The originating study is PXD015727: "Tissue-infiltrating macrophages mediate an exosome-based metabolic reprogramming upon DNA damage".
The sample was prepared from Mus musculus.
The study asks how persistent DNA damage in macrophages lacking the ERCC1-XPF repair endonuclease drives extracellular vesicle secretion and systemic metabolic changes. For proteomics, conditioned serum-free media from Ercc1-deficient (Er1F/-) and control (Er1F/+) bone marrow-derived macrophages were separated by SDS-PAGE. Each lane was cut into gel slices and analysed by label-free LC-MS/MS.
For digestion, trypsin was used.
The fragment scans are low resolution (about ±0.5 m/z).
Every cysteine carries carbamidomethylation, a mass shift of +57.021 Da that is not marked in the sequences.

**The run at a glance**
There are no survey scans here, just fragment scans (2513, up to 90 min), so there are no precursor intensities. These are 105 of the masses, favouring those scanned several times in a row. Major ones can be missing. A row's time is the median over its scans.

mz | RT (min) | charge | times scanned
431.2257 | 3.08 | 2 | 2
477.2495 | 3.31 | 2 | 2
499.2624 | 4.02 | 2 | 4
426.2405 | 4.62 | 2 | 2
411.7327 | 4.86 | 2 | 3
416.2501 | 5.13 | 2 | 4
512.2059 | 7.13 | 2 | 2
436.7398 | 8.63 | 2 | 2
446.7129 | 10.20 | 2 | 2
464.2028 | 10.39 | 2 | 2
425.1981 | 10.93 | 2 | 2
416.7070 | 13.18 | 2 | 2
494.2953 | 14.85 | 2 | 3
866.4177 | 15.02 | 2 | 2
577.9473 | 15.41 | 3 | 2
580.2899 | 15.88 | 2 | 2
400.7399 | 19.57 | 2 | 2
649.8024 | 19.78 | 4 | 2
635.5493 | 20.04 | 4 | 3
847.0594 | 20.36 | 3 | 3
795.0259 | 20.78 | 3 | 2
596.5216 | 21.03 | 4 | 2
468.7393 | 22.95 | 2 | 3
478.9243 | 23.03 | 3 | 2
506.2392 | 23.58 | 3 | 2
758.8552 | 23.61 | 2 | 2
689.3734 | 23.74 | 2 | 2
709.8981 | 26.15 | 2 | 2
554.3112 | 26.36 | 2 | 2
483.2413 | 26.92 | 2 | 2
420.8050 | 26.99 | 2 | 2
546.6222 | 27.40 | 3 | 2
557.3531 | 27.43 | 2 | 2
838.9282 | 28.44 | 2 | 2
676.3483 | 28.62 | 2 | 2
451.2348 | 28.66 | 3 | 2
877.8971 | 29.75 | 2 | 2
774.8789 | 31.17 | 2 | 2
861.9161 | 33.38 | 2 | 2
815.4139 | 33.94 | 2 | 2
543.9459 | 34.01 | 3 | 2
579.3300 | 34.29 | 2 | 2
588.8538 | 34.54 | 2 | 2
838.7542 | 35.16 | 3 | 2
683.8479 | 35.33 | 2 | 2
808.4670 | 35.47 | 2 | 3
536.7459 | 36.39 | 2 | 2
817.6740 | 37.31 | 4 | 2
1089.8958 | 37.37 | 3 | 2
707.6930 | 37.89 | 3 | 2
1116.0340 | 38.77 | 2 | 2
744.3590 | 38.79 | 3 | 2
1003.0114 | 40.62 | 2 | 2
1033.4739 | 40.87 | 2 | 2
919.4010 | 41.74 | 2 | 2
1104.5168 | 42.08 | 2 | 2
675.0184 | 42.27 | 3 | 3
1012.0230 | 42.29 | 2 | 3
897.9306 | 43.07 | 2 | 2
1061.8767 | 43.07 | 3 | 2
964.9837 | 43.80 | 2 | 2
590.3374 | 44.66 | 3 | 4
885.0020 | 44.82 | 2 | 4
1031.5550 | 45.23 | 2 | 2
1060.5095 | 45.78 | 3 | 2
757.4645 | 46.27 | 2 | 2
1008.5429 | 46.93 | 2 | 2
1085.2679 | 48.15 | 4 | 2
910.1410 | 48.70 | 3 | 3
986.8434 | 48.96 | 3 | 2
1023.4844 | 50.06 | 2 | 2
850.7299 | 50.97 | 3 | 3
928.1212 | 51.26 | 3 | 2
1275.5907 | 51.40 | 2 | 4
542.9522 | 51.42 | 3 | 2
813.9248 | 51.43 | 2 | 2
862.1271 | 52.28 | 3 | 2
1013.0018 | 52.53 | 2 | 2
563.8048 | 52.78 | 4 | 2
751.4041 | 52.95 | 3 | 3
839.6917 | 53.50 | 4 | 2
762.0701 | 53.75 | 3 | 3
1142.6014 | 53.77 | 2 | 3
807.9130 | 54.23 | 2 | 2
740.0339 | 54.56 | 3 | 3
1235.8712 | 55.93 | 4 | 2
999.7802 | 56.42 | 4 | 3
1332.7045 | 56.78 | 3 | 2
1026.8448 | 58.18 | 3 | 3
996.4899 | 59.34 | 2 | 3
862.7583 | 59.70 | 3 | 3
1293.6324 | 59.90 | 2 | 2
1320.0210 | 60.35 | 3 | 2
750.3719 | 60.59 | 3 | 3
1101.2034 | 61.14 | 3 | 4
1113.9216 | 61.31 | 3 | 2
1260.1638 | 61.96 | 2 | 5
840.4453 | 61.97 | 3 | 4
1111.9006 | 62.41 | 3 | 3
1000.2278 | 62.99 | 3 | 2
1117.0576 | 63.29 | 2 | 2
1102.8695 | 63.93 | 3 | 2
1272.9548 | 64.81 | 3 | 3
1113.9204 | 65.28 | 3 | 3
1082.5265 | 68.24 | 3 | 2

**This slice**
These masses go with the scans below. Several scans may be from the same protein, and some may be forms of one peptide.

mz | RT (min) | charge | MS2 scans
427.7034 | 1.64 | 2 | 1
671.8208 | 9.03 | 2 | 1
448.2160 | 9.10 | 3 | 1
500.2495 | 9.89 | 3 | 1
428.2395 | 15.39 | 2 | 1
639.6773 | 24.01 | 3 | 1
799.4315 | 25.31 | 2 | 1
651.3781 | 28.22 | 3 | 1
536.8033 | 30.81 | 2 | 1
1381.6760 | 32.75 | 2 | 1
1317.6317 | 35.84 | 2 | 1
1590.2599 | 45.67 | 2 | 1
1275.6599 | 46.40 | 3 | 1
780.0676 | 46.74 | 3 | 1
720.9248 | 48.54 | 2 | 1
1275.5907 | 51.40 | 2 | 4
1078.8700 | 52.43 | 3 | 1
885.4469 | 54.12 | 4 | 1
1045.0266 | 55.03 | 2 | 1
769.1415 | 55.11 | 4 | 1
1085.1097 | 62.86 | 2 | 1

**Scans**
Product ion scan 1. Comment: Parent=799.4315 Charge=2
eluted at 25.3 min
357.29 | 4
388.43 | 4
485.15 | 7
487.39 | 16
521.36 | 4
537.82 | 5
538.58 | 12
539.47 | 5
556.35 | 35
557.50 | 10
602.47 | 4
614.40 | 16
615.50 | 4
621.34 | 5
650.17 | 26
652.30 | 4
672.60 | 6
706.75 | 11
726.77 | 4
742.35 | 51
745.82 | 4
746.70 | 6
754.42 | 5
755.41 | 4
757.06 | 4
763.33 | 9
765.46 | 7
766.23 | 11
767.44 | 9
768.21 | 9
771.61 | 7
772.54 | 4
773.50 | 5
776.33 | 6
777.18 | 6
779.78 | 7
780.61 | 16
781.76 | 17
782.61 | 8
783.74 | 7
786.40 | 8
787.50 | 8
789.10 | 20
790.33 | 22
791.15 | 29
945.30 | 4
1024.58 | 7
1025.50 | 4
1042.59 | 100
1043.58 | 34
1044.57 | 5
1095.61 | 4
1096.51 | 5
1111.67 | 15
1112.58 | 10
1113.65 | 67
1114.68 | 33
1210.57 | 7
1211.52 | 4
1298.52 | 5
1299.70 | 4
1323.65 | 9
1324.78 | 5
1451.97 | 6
Interpreted peaks: y3 +LQK (388.43), y4 +V (487.39), y5 +D (602.47), y9 (1042.59), y10 +A (1113.65), y11++ +K (621.34), y12++ +G (650.17), y13++ +L (706.75), y14++ +A (742.35), b4 (357.29), b6 +KA (556.35), b8 +PN (767.44), b11 +QTD (1111.67), b12 +V (1210.57), b13 +L (1323.65), y9-H2O (1024.58), y10-H2O (1095.61), y10-NH3 (1096.51), precursor-H2O++ (790.33), y9 M+1 (1043.58), b11 M+1 (1112.58), y10 M+1 (1114.68), b12 M+1 (1211.52), b13 M+1 (1324.78)
Suggested sequence: DALGKAPNQTDVLQK
ID confidence: near certain, 99%
From: Interferon-induced protein with tetratricopeptide repeats 3 (Ifit3, Q64345)

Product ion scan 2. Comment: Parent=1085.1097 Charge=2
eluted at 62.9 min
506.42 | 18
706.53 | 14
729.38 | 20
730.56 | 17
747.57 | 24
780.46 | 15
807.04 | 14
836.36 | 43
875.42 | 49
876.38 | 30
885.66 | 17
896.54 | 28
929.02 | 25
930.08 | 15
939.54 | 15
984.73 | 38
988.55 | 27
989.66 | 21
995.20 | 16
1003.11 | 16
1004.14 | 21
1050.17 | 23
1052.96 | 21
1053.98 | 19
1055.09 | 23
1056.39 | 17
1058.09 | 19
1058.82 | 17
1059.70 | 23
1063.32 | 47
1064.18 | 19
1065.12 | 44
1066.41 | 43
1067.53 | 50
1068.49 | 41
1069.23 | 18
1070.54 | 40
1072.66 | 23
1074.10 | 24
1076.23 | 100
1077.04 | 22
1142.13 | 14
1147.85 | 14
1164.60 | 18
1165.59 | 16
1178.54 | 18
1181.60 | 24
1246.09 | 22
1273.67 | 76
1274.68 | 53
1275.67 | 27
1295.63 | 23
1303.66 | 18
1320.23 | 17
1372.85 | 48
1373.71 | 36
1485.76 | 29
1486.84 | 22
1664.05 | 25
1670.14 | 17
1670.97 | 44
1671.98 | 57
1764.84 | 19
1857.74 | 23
Interpreted peaks: y7 (875.42), y8 +L (988.55), y11 +GEV (1273.67), y12 +V (1372.85), y13 +I (1485.76), y15 +GQ (1670.97), y15++ (836.36), y16++ +V (885.66), y17++ +S (929.02), b9 (896.54), b12 +GEV (1181.60), b16 (1664.05), y6-H2O (729.38), b8-NH3 (780.46), b12-NH3 (1164.60), precursor-H2O++ (1076.23), y7 M+1 (876.38), y8 M+1 (989.66), b12-NH3 M+1 (1165.59), y11 M+1 (1274.68), y12 M+1 (1373.71), y13 M+1 (1486.84), y15 M+1 (1671.98)
Suggested sequence: ALQSVGQIVGEVLKQLTEEK
ID confidence: near certain, 99%
From: 26S proteasome regulatory subunit 10B (Psmc6, P62334)

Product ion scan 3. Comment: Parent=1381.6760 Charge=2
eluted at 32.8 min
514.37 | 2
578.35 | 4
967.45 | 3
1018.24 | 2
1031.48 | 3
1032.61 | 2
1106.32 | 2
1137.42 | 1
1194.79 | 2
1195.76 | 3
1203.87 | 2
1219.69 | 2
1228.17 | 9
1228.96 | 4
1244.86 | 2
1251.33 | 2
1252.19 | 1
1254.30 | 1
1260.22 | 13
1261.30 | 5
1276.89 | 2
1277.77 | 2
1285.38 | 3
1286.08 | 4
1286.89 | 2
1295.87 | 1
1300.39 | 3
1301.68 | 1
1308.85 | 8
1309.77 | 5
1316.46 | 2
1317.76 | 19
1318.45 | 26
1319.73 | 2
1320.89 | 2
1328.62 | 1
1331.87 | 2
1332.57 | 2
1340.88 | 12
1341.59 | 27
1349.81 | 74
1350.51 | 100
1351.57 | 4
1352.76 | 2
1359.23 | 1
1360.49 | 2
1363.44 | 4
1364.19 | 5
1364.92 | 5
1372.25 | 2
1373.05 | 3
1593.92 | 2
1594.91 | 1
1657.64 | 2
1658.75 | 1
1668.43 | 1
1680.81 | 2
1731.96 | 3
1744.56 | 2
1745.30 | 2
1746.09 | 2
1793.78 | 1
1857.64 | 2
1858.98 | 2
Interpreted peaks: y4 (578.35), y9 (1031.48), y11 +M(+15.99)Y (1341.59), y23++ (1260.22), y24++ +D (1317.76), b12 (1219.69), b16 (1731.96), b24++ or y24-H2O++ (1308.85), y9 M+1 (1032.61)
Suggested sequence: KDLYANTVLSGGTTM(+15.99)YPGIADRM(+15.99)QK
ID confidence: toss-up, 50%
Other possibilities: KDLYANTVLSGGTTM(+15.99)YPGLADRM(+15.99)QK (toss-up, 50%)
From: Actin, cytoplasmic 1 (Actb, P60710) (or a close relative)

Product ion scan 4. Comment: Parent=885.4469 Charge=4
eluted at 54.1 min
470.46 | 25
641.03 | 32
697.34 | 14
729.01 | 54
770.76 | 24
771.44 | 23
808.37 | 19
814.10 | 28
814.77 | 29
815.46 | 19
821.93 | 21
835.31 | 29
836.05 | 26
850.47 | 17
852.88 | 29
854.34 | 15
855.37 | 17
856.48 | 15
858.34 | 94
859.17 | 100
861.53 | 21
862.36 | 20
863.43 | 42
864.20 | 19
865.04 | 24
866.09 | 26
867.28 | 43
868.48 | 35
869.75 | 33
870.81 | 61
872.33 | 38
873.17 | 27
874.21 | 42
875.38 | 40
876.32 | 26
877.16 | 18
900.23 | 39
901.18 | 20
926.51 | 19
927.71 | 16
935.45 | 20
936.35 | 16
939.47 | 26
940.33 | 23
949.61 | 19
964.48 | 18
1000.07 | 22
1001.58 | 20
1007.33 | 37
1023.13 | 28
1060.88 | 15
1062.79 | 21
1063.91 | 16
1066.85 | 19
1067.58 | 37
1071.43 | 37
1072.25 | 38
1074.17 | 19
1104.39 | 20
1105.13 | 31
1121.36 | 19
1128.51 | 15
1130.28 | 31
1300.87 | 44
Interpreted peaks: y9 (939.47), y9++ (470.46), y12++ +NNL (641.03), y13++ +L (697.34), y16++ +EEM(+15.99) (900.23), y17++ +V (949.61), y18++ +D (1007.33), y19++ +E (1071.43), y20++ +I (1128.51), b9 (926.51), b16++ (870.81), b17++ +E (935.45), b18++ +E (1000.07), b20++ +M(+15.99)L (1130.28), b23++ +NNL (1300.87), b8-NH3 (808.37)
Suggested sequence: LNIGDLQATKETIEDVEEM(+15.99)LNNLPGVTSVHSR
ID confidence: very likely, 90%
From: 26S proteasome non-ATPase regulatory subunit 13 (Psmd13, Q9WVJ2)

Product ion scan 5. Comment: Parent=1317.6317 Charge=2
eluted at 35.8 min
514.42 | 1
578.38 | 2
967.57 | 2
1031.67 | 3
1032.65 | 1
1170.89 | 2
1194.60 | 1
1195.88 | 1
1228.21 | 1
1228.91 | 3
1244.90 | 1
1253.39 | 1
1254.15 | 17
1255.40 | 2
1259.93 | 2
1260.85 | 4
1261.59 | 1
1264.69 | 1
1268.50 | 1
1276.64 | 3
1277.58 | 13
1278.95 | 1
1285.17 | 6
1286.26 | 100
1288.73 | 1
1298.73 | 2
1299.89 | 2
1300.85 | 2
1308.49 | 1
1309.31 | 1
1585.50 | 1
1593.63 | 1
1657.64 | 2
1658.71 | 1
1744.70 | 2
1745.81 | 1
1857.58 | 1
Interpreted peaks: y9 (1031.67), y10 +Y (1194.60), y23++ (1259.93), b13-NH3 (1276.64), y9 M+1 (1032.65)
Suggested sequence: DLYANTVLSGGTTM(+15.99)YPGIADRM(+15.99)QK
ID confidence: toss-up, 45%
Other possibilities: DLYANTVLSGGTTM(+15.99)YPGLADRM(+15.99)QK (toss-up, 45%)
From: Actin, cytoplasmic 1 (Actb, P60710) (or a close relative)

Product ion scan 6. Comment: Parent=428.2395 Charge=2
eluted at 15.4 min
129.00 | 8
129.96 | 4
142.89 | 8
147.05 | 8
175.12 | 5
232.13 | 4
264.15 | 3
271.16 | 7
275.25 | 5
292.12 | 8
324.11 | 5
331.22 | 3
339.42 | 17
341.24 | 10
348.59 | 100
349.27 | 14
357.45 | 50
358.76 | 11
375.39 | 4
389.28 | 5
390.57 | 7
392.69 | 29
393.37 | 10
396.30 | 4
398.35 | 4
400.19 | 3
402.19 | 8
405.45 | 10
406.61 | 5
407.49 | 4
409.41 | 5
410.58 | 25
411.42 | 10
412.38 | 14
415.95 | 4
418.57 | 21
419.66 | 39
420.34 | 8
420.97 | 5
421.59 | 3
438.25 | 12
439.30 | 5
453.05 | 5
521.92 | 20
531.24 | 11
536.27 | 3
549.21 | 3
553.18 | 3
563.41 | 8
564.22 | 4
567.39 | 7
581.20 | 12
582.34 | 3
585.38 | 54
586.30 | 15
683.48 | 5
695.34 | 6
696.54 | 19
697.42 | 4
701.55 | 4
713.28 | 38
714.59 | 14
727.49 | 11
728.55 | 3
Interpreted peaks: y1 +K (147.05), y2 +K (275.25), y3 +Y (438.25), y4 +F (585.38), y5 +Q (713.28), y5++ (357.45), y6++ +A (392.69), b2 +AA (142.89), b3 +Q (271.16), b5 +FY (581.20), b4-H2O (400.19), y3 M+1 (439.30), b5 M+1 (582.34), y4 M+1 (586.30)
Suggested sequence: AAQFYKK
ID confidence: near certain, 99%
From: Interferon-induced protein with tetratricopeptide repeats 3 (Ifit3, Q64345)

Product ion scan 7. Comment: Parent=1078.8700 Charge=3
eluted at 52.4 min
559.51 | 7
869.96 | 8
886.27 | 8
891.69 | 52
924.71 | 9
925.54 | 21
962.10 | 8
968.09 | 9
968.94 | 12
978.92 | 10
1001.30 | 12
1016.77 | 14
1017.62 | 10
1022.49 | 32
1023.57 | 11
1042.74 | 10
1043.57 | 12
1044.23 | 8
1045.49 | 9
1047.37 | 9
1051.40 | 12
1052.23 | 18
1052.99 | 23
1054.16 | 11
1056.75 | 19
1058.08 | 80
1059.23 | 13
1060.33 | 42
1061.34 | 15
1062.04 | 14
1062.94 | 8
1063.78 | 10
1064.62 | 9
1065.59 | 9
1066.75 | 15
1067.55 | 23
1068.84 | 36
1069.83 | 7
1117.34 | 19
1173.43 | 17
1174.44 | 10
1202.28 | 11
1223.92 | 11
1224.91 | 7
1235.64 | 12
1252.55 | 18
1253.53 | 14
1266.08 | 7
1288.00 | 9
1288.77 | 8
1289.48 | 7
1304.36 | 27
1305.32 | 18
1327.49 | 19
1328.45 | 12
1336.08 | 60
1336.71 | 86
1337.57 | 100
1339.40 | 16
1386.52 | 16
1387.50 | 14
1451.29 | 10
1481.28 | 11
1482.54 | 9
Interpreted peaks: y4 (559.51), y16++ (978.92), y17++ +Y (1060.33), y19++ +IL (1173.43), y20++ +T (1223.92), y22++ +AG (1288.00), y23++ +P (1336.08), y25++ +ET (1451.29), y25+++ (968.09), y26+++ +Y (1022.49), b26++ (1481.28), y10-NH3 or y21++ (1252.55)
Suggested sequence: GIYETPAGTILYHAHLDIEAFTM(+15.99)DREVR
ID confidence: very likely, 90%
From: Argininosuccinate synthase (Ass1, P16460)

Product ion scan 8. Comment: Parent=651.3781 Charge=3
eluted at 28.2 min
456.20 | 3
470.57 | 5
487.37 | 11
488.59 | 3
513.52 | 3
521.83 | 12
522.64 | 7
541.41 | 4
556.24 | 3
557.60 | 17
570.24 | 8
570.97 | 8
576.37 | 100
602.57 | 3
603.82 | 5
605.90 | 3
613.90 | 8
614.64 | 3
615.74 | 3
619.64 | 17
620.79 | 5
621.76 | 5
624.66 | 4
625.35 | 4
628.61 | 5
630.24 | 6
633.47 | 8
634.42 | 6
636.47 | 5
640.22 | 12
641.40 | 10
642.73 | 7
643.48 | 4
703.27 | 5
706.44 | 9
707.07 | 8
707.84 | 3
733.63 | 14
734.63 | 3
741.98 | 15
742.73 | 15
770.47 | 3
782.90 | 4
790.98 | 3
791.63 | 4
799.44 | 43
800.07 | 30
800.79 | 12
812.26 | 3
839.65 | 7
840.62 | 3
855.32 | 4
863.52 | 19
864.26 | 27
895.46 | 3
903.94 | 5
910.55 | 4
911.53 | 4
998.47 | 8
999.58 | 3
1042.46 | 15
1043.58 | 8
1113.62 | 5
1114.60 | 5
Relative to scan 1, this peptide measures about 354.26 Da heavier. The peaks in common include scan 1's y4, y9, y10, y13++ and y14++. Shifted by that mass: that scan's b6 to 910.55 (b9 here).
Interpreted peaks: y4 (487.37), y6 +TD (703.27), y9 +PNQ (1042.46), y9++ (521.83), y10 +A (1113.62), y10++ (557.60), y13++ +LGK (706.44), y14++ +A (741.98), y15++ +D (799.44), y16++ +K (863.52), y16+++ (576.37), y17+++ +I (613.90), b5 (541.41), b9 (910.55), b14++ (733.63), y9 M+1 (1043.58)
Suggested sequence: LIKDALGKAPNQTDVLQK
ID confidence: near certain, 99%
From: Interferon-induced protein with tetratricopeptide repeats 3 (Ifit3, Q64345)

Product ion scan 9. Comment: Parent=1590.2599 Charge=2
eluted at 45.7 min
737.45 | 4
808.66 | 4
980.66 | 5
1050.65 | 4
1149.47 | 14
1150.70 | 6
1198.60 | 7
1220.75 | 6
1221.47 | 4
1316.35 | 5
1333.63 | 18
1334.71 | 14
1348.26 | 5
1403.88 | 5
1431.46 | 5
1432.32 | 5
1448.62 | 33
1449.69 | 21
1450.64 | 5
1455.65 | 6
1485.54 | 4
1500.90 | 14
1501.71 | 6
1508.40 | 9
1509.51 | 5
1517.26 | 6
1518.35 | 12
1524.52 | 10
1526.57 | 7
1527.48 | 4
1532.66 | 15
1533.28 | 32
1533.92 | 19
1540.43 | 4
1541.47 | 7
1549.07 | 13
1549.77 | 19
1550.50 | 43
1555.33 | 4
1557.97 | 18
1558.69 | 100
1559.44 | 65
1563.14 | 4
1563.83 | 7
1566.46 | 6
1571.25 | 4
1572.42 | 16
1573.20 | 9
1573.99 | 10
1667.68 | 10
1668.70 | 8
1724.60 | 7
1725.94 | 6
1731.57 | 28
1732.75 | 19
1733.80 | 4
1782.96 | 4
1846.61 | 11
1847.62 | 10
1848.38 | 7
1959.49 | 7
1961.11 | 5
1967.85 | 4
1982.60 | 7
Interpreted peaks: y14 (1455.65), y16 +FE (1731.57), y17 +D (1846.61), y27++ (1532.66), b9 (1149.47), b11 +AL (1333.63), b12 +D (1448.62), b11 M+1 (1334.71), b12 M+1 (1449.69), y16 M+1 (1732.75), y17 M+1 (1847.62)
Suggested sequence: DIKEKLCYVALDFEQEM(+15.99)ATAASSSSLEK
ID confidence: very likely, 90%
From: Actin, cytoplasmic 1 (Actb, P60710) (or a close relative)

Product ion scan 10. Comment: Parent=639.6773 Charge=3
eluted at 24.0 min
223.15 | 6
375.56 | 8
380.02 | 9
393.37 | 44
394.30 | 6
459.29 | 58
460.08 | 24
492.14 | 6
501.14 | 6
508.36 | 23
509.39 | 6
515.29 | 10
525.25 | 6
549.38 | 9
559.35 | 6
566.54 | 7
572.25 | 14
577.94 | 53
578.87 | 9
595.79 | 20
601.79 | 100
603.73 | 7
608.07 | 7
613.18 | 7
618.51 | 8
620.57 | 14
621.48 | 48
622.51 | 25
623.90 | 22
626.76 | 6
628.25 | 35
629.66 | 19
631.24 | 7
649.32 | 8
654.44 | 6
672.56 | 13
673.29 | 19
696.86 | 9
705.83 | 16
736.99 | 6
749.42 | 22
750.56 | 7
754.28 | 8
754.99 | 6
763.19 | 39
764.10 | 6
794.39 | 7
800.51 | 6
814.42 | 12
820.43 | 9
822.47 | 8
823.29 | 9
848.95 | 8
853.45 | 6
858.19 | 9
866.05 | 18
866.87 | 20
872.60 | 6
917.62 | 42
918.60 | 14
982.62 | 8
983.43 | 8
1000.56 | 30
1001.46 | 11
Interpreted peaks: y6 (820.43), y7 +P (917.62), y7++ (459.29), y9++ +LT (566.54), y12++ +VLE (736.99), b9 (1000.56), b10++ +P (549.38), y7 M+1 (918.60), b9 M+1 (1001.46)
Suggested sequence: ESPMVLELTPQIIQYR
ID confidence: very likely, 90%
From: Transcription termination factor 2, mitochondrial (Mterf2, Q8BKY8)

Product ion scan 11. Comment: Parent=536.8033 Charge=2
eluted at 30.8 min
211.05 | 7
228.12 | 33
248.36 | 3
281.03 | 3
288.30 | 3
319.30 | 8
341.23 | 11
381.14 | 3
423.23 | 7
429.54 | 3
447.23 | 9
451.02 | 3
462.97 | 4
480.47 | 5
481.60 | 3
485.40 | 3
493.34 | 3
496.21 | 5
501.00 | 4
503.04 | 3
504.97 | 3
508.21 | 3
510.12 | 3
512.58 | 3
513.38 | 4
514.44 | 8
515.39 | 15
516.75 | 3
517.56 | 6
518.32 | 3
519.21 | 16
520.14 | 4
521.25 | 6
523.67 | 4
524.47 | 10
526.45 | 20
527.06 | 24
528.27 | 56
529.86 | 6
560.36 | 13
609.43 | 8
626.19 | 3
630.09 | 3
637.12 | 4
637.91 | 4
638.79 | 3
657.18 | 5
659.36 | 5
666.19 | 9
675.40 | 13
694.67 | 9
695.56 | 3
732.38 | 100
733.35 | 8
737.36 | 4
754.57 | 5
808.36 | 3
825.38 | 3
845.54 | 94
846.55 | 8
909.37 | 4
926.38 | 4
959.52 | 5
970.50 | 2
Interpreted peaks: y3 +ATK (319.30), y4 +Q (447.23), y5 +L (560.36), y6 +D (675.40), y7 +G (732.38), y8 +I (845.54), y9 +N (959.52), b2 +LN (228.12), b3 +I (341.23), b5 +GD (513.38), b7 +LQ (754.57), b8 +A (825.38), b2-NH3 (211.05), b4-NH3 (381.14), b5-NH3 (496.21), b6-NH3 (609.43), b7-NH3 (737.36), b8-NH3 (808.36), precursor-H2O++ (528.27), y7 M+1 (733.35), y8 M+1 (846.55)
Suggested sequence: LNIGDLQATK
ID confidence: near certain, 99%
From: 26S proteasome non-ATPase regulatory subunit 13 (Psmd13, Q9WVJ2)

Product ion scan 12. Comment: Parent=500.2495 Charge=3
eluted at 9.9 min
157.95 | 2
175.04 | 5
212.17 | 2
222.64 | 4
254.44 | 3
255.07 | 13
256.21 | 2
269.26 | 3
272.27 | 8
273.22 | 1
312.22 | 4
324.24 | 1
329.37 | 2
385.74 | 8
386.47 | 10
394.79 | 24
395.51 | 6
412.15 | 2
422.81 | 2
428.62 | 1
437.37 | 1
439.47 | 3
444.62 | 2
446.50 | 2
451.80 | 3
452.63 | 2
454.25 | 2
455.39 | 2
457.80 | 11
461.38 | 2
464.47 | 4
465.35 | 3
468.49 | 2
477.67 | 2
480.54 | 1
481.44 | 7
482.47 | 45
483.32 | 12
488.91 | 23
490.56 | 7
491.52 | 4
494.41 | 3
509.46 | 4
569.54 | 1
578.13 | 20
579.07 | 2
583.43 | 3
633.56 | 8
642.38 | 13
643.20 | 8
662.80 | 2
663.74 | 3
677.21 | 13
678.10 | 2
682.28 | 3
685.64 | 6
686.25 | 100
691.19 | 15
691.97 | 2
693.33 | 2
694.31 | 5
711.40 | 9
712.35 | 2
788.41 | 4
Interpreted peaks: y6 (788.41), y6++ (394.79), y8++ +ND (509.46), y9++ +H (578.13), y11++ +SE (686.25), y11+++ (457.80), b4 (482.47), b6 +ND (711.40), y9+++ or y6-H2O++ (385.74), y10++ or y5-H2O (642.38), b4 M+1 (483.32), b6 M+1 (712.35)
Suggested sequence: KSEHNDQSEIRR
ID confidence: near certain, 99%
From: Interferon-induced protein with tetratricopeptide repeats 3 (Ifit3, Q64345)

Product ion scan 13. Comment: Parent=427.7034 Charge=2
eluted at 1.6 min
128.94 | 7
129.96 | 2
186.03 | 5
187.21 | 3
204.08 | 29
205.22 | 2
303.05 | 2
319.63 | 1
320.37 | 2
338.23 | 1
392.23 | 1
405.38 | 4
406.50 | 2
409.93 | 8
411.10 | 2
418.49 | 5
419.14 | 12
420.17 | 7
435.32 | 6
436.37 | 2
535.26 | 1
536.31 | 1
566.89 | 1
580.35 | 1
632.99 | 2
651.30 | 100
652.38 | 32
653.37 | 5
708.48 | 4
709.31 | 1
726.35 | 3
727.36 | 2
Interpreted peaks: y2 +GK (204.08), b3 +YRD (435.32), b5 +TD (651.30), b6 +G (708.48), y2-H2O (186.03), b3 M+1 (436.37), b5 M+1 (652.38), b6 M+1 (709.31)
Suggested sequence: YRDTDGK
ID confidence: near certain, 99%
From: 6-phosphogluconate dehydrogenase, decarboxylating (Pgd, Q9DCD0)

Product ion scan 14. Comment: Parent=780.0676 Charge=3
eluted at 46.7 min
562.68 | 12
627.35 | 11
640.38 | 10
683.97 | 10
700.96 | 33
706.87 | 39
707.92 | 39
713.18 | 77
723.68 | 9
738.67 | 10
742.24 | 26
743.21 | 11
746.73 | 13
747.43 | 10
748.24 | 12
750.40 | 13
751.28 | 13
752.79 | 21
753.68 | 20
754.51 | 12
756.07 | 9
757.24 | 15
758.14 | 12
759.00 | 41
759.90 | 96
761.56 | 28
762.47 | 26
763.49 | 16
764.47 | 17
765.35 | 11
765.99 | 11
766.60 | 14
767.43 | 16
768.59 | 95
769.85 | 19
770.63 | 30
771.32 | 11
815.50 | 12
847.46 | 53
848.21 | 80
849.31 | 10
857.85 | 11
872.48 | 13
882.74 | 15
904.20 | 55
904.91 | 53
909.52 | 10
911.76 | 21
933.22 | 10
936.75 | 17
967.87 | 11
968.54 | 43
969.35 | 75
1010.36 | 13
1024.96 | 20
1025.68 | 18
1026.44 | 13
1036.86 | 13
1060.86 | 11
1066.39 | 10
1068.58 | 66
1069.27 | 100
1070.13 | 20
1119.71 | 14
Interpreted peaks: y15++ (847.46), y16++ +L (904.20), y17++ +E (968.54), y18++ +L (1024.96), y19++ +S (1068.58), b6-H2O (627.35), b13-H2O++ (770.63)
Suggested sequence: TTSLELFM(+15.99)YLNEVAGKHGVGR
ID confidence: very likely, 90%
From: Argininosuccinate synthase (Ass1, P16460)

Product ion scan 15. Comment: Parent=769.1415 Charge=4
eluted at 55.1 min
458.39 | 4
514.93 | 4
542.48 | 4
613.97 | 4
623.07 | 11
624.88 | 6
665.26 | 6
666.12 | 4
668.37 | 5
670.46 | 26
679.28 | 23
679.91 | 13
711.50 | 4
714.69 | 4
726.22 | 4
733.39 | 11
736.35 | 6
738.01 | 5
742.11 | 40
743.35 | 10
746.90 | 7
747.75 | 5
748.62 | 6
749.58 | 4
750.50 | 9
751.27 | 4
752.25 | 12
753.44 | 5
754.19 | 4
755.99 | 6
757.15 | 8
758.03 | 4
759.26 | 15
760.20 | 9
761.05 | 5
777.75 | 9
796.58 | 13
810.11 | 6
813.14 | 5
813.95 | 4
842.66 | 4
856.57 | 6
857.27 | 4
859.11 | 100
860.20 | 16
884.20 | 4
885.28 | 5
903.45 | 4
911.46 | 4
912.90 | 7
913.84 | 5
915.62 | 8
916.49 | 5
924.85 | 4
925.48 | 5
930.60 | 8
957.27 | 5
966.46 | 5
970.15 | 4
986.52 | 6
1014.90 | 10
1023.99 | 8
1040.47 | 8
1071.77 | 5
Interpreted peaks: y13++ (742.11), y14++ +A (777.75), y15++ +Y (859.11), b10++ (623.07), b11++ +L (679.28), b13++ +YA (796.58), y16++ or b7 (915.62)
Suggested sequence: DTDRQWLIDTLYAFNSGAVDRFQTLK
ID confidence: very likely, 90%
From: 26S proteasome non-ATPase regulatory subunit 13 (Psmd13, Q9WVJ2)

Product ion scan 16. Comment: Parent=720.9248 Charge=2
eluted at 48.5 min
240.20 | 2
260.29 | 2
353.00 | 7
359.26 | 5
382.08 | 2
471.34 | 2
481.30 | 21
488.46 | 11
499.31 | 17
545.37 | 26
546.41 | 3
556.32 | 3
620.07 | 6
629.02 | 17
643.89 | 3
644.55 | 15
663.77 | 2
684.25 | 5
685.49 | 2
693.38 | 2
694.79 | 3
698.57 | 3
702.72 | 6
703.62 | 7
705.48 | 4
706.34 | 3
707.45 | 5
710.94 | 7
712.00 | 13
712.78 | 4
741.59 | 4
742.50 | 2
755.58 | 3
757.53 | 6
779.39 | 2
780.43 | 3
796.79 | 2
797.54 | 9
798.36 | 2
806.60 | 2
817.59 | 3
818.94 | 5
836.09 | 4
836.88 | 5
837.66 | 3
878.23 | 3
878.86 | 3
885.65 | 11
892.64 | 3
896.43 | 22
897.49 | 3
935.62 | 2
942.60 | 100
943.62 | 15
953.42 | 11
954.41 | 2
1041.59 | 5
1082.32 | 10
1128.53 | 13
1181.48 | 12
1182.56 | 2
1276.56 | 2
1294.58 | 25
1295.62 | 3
Against scan 2, the neutral mass is about 728.37 Da lighter. Recurring here: that scan's b9 and b12. Moved by the same mass: scan 2's y8 to 260.29 (y2 here), y11 to 545.37 (y5 here), y12 to 644.55 (y6 here), y13 to 757.53 (y7 here), y15 to 942.60 (y9 here).
Interpreted peaks: y2 +LK (260.29), y3 +V (359.26), y4 +E (488.46), y5 +G (545.37), y6 +V (644.55), y7 +I (757.53), y8 +Q (885.65), y9 +G (942.60), y10 +V (1041.59), y11 +S (1128.53), y12++ +Q (629.02), b5 (499.31), b6 +G (556.32), b7 +Q (684.25), b8 +I (797.54), b9 +V (896.43), b10 +G (953.42), b11 +E (1082.32), b12 +V (1181.48), b13 +L (1294.58), b5-H2O (481.30), b8-H2O (779.39), b8-NH3 (780.43), b10-H2O (935.62), precursor-H2O++ (712.00), y5 M+1 (546.41), b8 M+1 (798.36), b9 M+1 (897.49), y9 M+1 (943.62), b10 M+1 (954.41), b12 M+1 (1182.56), b13 M+1 (1295.62)
Suggested sequence: ALQSVGQIVGEVLK
ID confidence: near certain, 99%
From: 26S proteasome regulatory subunit 10B (Psmc6, P62334)

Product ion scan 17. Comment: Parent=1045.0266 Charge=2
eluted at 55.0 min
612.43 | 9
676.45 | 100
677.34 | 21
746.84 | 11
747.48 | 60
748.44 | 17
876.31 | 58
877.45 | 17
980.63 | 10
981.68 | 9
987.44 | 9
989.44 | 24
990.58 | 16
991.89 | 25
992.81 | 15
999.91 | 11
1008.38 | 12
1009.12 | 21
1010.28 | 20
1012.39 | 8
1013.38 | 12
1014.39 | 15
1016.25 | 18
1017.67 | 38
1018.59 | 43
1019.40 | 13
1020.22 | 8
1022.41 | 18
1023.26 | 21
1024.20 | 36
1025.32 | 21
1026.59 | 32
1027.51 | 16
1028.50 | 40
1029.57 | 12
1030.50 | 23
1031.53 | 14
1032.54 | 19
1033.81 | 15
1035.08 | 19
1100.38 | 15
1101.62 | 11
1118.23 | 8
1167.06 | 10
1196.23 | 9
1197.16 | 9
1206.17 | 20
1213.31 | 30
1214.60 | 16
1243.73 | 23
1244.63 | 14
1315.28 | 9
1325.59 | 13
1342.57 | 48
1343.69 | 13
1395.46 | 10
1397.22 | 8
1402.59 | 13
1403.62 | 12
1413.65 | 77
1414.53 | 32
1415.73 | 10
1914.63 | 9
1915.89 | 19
Interpreted peaks: y5 (676.45), y6 +A (747.48), y7 +E (876.31), y8 +I (989.44), y12 (1402.59), b9 (987.44), b10 +I (1100.38), b12 +IE (1342.57), b13 +A (1413.65), y10-NH3 (1214.60), b12-NH3 (1325.59), y5 M+1 (677.34), y6 M+1 (748.44), y7 M+1 (877.45), y8 M+1 (990.58), b12 M+1 (1343.69), y12 M+1 (1403.62), b13 M+1 (1414.53)
Suggested sequence: DILM(+15.99)VVGNEIIEAPM(+15.99)AWR
ID confidence: very likely, 90%
From: Glycine amidinotransferase, mitochondrial (Gatm, Q9D964)

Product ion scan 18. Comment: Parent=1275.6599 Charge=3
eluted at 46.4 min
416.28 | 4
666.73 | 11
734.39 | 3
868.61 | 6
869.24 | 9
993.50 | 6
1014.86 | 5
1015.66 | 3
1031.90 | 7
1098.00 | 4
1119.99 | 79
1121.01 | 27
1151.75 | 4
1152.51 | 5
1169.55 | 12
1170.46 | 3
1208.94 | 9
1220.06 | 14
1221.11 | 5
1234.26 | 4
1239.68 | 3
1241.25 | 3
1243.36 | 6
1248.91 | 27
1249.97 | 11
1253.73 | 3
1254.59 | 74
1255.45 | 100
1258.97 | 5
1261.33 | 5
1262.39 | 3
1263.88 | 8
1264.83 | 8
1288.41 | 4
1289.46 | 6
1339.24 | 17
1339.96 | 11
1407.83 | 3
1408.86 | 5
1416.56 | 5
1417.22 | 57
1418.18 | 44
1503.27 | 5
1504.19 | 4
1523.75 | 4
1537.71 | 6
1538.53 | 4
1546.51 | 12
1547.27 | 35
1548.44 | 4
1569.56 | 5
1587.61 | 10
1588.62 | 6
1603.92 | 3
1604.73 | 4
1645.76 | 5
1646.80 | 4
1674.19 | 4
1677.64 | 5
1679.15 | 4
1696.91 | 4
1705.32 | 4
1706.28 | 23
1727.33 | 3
Interpreted peaks: y4 (416.28), y12++ (666.73), y15 +YAL (1679.15), y16++ +G (868.61), y18++ +YE (1014.86), y20++ +PI (1119.99), y21++ +V (1169.55), y22++ +T (1220.06), y23++ +H (1288.41), y26++ +GVT (1417.22), y29++ +SGD (1546.51), y30++ +D (1603.92), y31++ +M(+15.99) (1677.64), b7 (734.39), b10 +SGD (993.50), b16 (1587.61), b32++ (1705.32), b16 M+1 (1588.62)
Suggested sequence: TTGIVM(+15.99)DSGDGVTHTVPIYEGYALPHAILRLDLAGR
ID confidence: very likely, 90%
From: Actin, cytoplasmic 1 (Actb, P60710) (or a close relative)

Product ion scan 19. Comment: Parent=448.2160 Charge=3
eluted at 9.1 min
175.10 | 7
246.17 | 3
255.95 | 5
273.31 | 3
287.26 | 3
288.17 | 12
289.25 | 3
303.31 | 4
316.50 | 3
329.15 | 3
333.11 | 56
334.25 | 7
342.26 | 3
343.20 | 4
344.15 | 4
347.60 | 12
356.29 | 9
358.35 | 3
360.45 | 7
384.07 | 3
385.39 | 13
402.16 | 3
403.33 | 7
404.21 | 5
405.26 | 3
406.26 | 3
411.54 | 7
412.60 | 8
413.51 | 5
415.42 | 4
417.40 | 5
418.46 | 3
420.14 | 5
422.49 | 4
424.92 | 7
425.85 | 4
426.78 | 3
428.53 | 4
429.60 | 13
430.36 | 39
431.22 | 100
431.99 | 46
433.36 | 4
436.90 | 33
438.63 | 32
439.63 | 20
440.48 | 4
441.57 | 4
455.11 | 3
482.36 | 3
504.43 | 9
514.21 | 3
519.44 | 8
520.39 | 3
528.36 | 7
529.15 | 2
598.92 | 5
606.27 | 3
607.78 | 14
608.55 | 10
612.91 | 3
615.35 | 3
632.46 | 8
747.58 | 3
Against scan 12, the neutral mass is about 156.10 Da lighter. The peaks in common include that scan's b4. Shifted by that mass, divided by the ion's charge: scan 12's y6 to 632.46 (y5 here), y8++ to 431.22 (y7++ here), y11++ to 607.78 (y10++ here).
Interpreted peaks: y1 +R (175.10), y2 +I (288.17), y3 +E (417.40), y4 +S (504.43), y5 +Q (632.46), y7++ +ND (431.22), y10++ +SEH (607.78), b4 (482.36), b6++ +ND (356.29), b6-H2O++ or b6-NH3++ (347.60)
Suggested sequence: KSEHNDQSEIR
ID confidence: near certain, 99%
From: Interferon-induced protein with tetratricopeptide repeats 3 (Ifit3, Q64345)

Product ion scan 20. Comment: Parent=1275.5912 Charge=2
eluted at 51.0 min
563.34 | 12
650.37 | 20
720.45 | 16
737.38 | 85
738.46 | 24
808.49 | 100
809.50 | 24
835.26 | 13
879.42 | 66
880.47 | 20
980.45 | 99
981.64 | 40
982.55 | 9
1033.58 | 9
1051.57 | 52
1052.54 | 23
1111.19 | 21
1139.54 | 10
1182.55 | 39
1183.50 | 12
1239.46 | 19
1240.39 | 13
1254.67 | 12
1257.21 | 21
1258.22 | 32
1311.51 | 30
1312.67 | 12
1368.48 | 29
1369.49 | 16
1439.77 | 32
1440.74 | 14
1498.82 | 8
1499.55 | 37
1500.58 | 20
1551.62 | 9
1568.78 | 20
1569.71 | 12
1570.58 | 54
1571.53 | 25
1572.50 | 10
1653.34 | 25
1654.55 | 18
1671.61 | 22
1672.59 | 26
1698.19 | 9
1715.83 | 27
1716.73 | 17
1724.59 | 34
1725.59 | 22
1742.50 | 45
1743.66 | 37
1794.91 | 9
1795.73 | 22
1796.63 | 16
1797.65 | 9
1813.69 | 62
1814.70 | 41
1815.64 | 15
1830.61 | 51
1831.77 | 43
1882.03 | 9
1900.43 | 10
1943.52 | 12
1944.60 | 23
Interpreted peaks: y5 (563.34), y6 +S (650.37), y7 +S (737.38), y8 +A (808.49), y9 +A (879.42), y10 +T (980.45), y11 +A (1051.57), y12 +M (1182.55), y13 +E (1311.51), y14 +Q (1439.77), y15 +E (1568.78), y16 +F (1715.83), y17 +D (1830.61), b7 (835.26), b10 +FEQ (1239.46), b11 +E (1368.48), b12 +M (1499.55), b13 +A (1570.58), b14 +T (1671.61), b15 +A (1742.50), b16 +A (1813.69), y15-NH3 (1551.62), b16-H2O (1795.73), b6 or y14++ (720.45), y7 M+1 (738.46), y8 M+1 (809.50), y9 M+1 (880.47), y10 M+1 (981.64), y11 M+1 (1052.54), y12 M+1 (1183.50), b10 M+1 (1240.39), y13 M+1 (1312.67), b11 M+1 (1369.49), y14 M+1 (1440.74), b12 M+1 (1500.58), y15 M+1 (1569.71), b13 M+1 (1571.53), b14 M+1 (1672.59), y16 M+1 (1716.73), b15 M+1 (1743.66), b16-H2O M+1 (1796.63), b16 M+1 (1814.70), y17 M+1 (1831.77)
Suggested sequence: LCYVALDFEQEMATAASSSSLEK
ID confidence: near certain, 99%
From: Actin, cytoplasmic 1 (Actb, P60710) (or a close relative)

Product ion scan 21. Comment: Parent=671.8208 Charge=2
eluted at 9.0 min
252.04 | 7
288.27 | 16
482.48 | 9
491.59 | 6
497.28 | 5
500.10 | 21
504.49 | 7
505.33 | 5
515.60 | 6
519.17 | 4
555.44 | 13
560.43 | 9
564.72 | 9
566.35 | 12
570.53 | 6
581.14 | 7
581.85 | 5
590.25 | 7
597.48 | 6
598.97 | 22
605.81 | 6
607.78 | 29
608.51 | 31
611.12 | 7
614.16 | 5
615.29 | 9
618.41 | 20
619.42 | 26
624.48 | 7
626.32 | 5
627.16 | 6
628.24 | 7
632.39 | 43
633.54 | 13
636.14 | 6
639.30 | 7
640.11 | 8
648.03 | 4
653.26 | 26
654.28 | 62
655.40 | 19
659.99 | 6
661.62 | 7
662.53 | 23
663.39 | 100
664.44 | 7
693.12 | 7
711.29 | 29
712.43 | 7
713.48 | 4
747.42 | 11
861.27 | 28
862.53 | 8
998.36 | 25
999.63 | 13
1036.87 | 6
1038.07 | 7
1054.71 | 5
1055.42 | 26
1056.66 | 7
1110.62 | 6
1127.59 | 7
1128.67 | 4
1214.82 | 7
The same neutral mass as scan 19, in a different charge state and at about the same time. Shared peaks include that scan's y2, y5 and y10++.
Interpreted peaks: y2 +IR (288.27), y5 +QSE (632.39), y6 +D (747.42), y7 +N (861.27), y8 +H (998.36), y8++ (500.10), y9 +E (1127.59), y9++ (564.72), y10++ +S (607.78), b6 (711.29), b9 +QSE (1055.42), y5-NH3 (615.29), y9-NH3 (1110.62), y9-H2O++ (555.44), y10-H2O++ (598.97), y5 M+1 (633.54), b6 M+1 (712.43), y9 M+1 (1128.67)
Suggested sequence: KSEHNDQSEIR
ID confidence: near certain, 99%
From: Interferon-induced protein with tetratricopeptide repeats 3 (Ifit3, Q64345)

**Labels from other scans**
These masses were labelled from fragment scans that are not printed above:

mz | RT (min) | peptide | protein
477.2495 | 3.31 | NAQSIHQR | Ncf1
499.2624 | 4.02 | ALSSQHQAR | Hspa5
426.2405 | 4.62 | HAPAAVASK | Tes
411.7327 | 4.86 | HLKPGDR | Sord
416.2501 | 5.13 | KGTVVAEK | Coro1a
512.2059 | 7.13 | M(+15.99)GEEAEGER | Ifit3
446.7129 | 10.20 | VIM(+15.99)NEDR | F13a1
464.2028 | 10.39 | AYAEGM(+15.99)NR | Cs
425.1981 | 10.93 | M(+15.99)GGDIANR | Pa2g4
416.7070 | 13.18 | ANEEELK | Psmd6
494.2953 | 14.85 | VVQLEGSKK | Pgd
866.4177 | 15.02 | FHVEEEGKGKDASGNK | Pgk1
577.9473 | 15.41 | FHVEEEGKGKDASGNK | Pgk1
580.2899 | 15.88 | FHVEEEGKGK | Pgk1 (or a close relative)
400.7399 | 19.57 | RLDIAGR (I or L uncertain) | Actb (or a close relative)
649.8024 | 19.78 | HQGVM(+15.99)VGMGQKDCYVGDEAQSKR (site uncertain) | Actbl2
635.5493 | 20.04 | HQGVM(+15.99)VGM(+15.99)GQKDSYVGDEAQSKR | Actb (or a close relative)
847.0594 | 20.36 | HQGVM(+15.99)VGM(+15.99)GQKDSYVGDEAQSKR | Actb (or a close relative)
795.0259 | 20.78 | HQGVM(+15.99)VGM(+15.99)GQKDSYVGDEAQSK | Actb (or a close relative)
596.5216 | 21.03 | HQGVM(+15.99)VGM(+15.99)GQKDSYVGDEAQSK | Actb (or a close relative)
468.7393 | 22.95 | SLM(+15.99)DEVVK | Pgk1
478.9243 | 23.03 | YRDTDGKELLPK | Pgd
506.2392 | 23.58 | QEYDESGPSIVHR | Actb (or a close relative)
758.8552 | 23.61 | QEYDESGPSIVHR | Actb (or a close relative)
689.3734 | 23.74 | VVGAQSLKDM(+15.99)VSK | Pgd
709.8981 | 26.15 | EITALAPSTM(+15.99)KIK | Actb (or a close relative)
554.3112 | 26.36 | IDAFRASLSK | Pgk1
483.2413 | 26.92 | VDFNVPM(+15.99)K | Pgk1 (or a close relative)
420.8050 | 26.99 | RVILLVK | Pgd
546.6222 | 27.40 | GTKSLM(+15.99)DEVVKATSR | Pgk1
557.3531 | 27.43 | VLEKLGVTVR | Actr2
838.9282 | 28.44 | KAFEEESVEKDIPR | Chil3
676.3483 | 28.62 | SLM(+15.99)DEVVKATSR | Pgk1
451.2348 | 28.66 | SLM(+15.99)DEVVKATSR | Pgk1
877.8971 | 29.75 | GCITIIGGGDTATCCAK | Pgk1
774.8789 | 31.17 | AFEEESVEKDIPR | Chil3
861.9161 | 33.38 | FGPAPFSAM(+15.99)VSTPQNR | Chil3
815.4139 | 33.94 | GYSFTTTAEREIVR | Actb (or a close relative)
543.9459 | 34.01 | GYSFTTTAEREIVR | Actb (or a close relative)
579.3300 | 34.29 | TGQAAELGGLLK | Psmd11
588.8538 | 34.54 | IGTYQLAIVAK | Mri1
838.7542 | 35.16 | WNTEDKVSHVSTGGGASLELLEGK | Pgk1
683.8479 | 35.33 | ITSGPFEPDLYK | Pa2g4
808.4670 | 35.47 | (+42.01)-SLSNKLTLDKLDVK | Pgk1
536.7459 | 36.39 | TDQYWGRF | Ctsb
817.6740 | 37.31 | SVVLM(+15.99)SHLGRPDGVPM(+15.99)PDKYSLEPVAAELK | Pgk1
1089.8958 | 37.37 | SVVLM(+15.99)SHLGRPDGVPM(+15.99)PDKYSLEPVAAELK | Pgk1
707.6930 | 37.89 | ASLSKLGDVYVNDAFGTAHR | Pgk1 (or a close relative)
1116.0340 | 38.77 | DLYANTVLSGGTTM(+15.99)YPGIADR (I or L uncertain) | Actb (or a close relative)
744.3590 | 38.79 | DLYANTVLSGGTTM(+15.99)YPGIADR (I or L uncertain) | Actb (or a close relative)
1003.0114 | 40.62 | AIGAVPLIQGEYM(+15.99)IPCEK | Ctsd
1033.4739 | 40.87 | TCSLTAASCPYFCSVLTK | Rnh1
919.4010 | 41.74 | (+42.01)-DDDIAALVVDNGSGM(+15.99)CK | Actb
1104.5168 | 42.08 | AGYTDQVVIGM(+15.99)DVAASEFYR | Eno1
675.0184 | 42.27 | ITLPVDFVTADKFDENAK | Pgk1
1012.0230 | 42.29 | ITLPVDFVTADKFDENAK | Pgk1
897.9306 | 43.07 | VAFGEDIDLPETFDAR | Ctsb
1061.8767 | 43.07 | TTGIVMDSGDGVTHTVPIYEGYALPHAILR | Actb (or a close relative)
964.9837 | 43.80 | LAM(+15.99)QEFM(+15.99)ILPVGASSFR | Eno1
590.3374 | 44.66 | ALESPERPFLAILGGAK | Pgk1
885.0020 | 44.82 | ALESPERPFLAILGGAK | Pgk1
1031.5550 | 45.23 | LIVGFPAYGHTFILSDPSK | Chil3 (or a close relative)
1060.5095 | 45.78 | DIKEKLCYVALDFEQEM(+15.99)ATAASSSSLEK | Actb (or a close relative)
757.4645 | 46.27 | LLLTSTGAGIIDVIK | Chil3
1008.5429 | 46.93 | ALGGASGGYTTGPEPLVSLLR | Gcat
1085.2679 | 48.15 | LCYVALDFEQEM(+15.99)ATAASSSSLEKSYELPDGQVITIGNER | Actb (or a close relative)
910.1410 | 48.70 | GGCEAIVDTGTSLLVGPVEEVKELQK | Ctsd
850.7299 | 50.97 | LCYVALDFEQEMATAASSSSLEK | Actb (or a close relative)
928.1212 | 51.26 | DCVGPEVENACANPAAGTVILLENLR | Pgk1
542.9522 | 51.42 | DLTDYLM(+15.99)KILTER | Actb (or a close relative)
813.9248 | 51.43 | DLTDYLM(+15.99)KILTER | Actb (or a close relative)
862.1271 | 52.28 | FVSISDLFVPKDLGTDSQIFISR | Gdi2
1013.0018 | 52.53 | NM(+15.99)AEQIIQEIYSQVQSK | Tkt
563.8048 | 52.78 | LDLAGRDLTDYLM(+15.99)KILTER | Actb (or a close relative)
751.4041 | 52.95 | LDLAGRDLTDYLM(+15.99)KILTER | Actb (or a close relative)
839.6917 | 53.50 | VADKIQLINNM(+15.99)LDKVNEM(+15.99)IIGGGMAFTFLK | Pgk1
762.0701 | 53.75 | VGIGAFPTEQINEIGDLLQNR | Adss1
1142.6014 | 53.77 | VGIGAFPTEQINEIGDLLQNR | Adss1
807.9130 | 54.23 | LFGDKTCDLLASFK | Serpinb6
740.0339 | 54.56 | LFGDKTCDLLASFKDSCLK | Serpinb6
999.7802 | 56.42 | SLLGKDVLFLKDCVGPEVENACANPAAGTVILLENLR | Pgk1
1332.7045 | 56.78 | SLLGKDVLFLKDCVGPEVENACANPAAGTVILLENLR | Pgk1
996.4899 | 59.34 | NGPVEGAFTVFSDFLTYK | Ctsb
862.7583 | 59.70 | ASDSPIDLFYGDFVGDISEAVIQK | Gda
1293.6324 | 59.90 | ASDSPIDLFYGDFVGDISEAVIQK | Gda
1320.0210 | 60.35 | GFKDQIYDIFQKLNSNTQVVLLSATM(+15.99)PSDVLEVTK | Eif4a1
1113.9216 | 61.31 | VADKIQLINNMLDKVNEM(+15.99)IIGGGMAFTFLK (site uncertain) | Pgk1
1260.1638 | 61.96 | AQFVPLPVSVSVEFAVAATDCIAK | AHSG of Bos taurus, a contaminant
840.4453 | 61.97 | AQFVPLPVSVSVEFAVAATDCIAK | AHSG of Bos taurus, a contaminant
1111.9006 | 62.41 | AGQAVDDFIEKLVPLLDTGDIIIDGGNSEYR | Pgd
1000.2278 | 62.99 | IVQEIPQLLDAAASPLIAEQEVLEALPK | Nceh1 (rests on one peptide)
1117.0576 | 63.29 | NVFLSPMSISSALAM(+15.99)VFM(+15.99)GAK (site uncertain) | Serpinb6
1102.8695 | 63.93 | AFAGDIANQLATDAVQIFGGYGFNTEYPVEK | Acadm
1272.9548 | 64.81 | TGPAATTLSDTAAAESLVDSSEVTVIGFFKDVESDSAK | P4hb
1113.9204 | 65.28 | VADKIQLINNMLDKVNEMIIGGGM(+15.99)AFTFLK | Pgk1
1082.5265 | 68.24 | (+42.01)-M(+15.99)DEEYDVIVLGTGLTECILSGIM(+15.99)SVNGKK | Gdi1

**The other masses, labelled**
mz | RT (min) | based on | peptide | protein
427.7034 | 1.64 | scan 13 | YRDTDGK | Pgd
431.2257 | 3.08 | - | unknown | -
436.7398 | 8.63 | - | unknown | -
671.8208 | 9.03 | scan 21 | KSEHNDQSEIR | Ifit3
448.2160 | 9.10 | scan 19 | KSEHNDQSEIR | Ifit3
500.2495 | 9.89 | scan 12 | KSEHNDQSEIRR | Ifit3
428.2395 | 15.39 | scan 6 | AAQFYKK | Ifit3
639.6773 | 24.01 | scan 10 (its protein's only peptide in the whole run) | ESPMVLELTPQIIQYR | Mterf2 (rests on one peptide)
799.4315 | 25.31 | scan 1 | DALGKAPNQTDVLQK | Ifit3
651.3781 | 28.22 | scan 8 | LIKDALGKAPNQTDVLQK | Ifit3
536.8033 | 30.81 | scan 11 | LNIGDLQATK | Psmd13
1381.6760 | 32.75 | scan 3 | KDLYANTVLSGGTTM(+15.99)YPGIADRM(+15.99)QK (I or L uncertain) | Actb (or a close relative)
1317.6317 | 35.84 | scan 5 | DLYANTVLSGGTTM(+15.99)YPGIADRM(+15.99)QK (I or L uncertain) | Actb (or a close relative)
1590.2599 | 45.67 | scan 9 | DIKEKLCYVALDFEQEM(+15.99)ATAASSSSLEK | Actb (or a close relative)
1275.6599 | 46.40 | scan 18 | TTGIVM(+15.99)DSGDGVTHTVPIYEGYALPHAILRLDLAGR | Actb (or a close relative)
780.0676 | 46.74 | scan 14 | TTSLELFM(+15.99)YLNEVAGKHGVGR | Ass1
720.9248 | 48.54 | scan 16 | ALQSVGQIVGEVLK | Psmc6
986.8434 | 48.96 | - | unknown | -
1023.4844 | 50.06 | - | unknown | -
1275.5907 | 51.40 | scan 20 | LCYVALDFEQEMATAASSSSLEK | Actb (or a close relative)
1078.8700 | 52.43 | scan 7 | GIYETPAGTILYHAHLDIEAFTM(+15.99)DREVR | Ass1
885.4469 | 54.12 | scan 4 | LNIGDLQATKETIEDVEEM(+15.99)LNNLPGVTSVHSR | Psmd13
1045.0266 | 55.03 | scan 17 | DILM(+15.99)VVGNEIIEAPM(+15.99)AWR | Gatm
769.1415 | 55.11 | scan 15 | DTDRQWLIDTLYAFNSGAVDRFQTLK | Psmd13
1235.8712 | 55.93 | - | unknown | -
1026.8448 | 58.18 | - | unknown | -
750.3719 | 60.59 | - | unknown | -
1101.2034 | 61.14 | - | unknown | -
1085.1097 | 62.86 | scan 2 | ALQSVGQIVGEVLKQLTEEK | Psmc6

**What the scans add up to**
- Scans 1, 6, 8, 12, 19 and 21: 5 peptides of Interferon-induced protein with tetratricopeptide repeats 3 (Ifit3, Q64345). These scans cover residues 82-93 and 229-253 of its 403 residues.
- Scans 2 and 16: 2 peptides of 26S proteasome regulatory subunit 10B (Psmc6, P62334). These scans cover residues 49-68 of its 389 residues.
- Scans 3, 5, 9, 18 and 20: 5 peptides of Actin, cytoplasmic 1 (Actb, P60710). These scans cover residues 148-183, 211-238 and 291-315 of its 375 residues. Each could also come from a close relative.
- Scans 4, 11 and 15: 3 peptides of 26S proteasome non-ATPase regulatory subunit 13 (Psmd13, Q9WVJ2). These scans cover residues 123-154 and 227-252 of its 376 residues.
- Scans 7 and 14: 2 peptides of Argininosuccinate synthase (Ass1, P16460). These scans cover residues 245-265 and 280-307 of its 412 residues.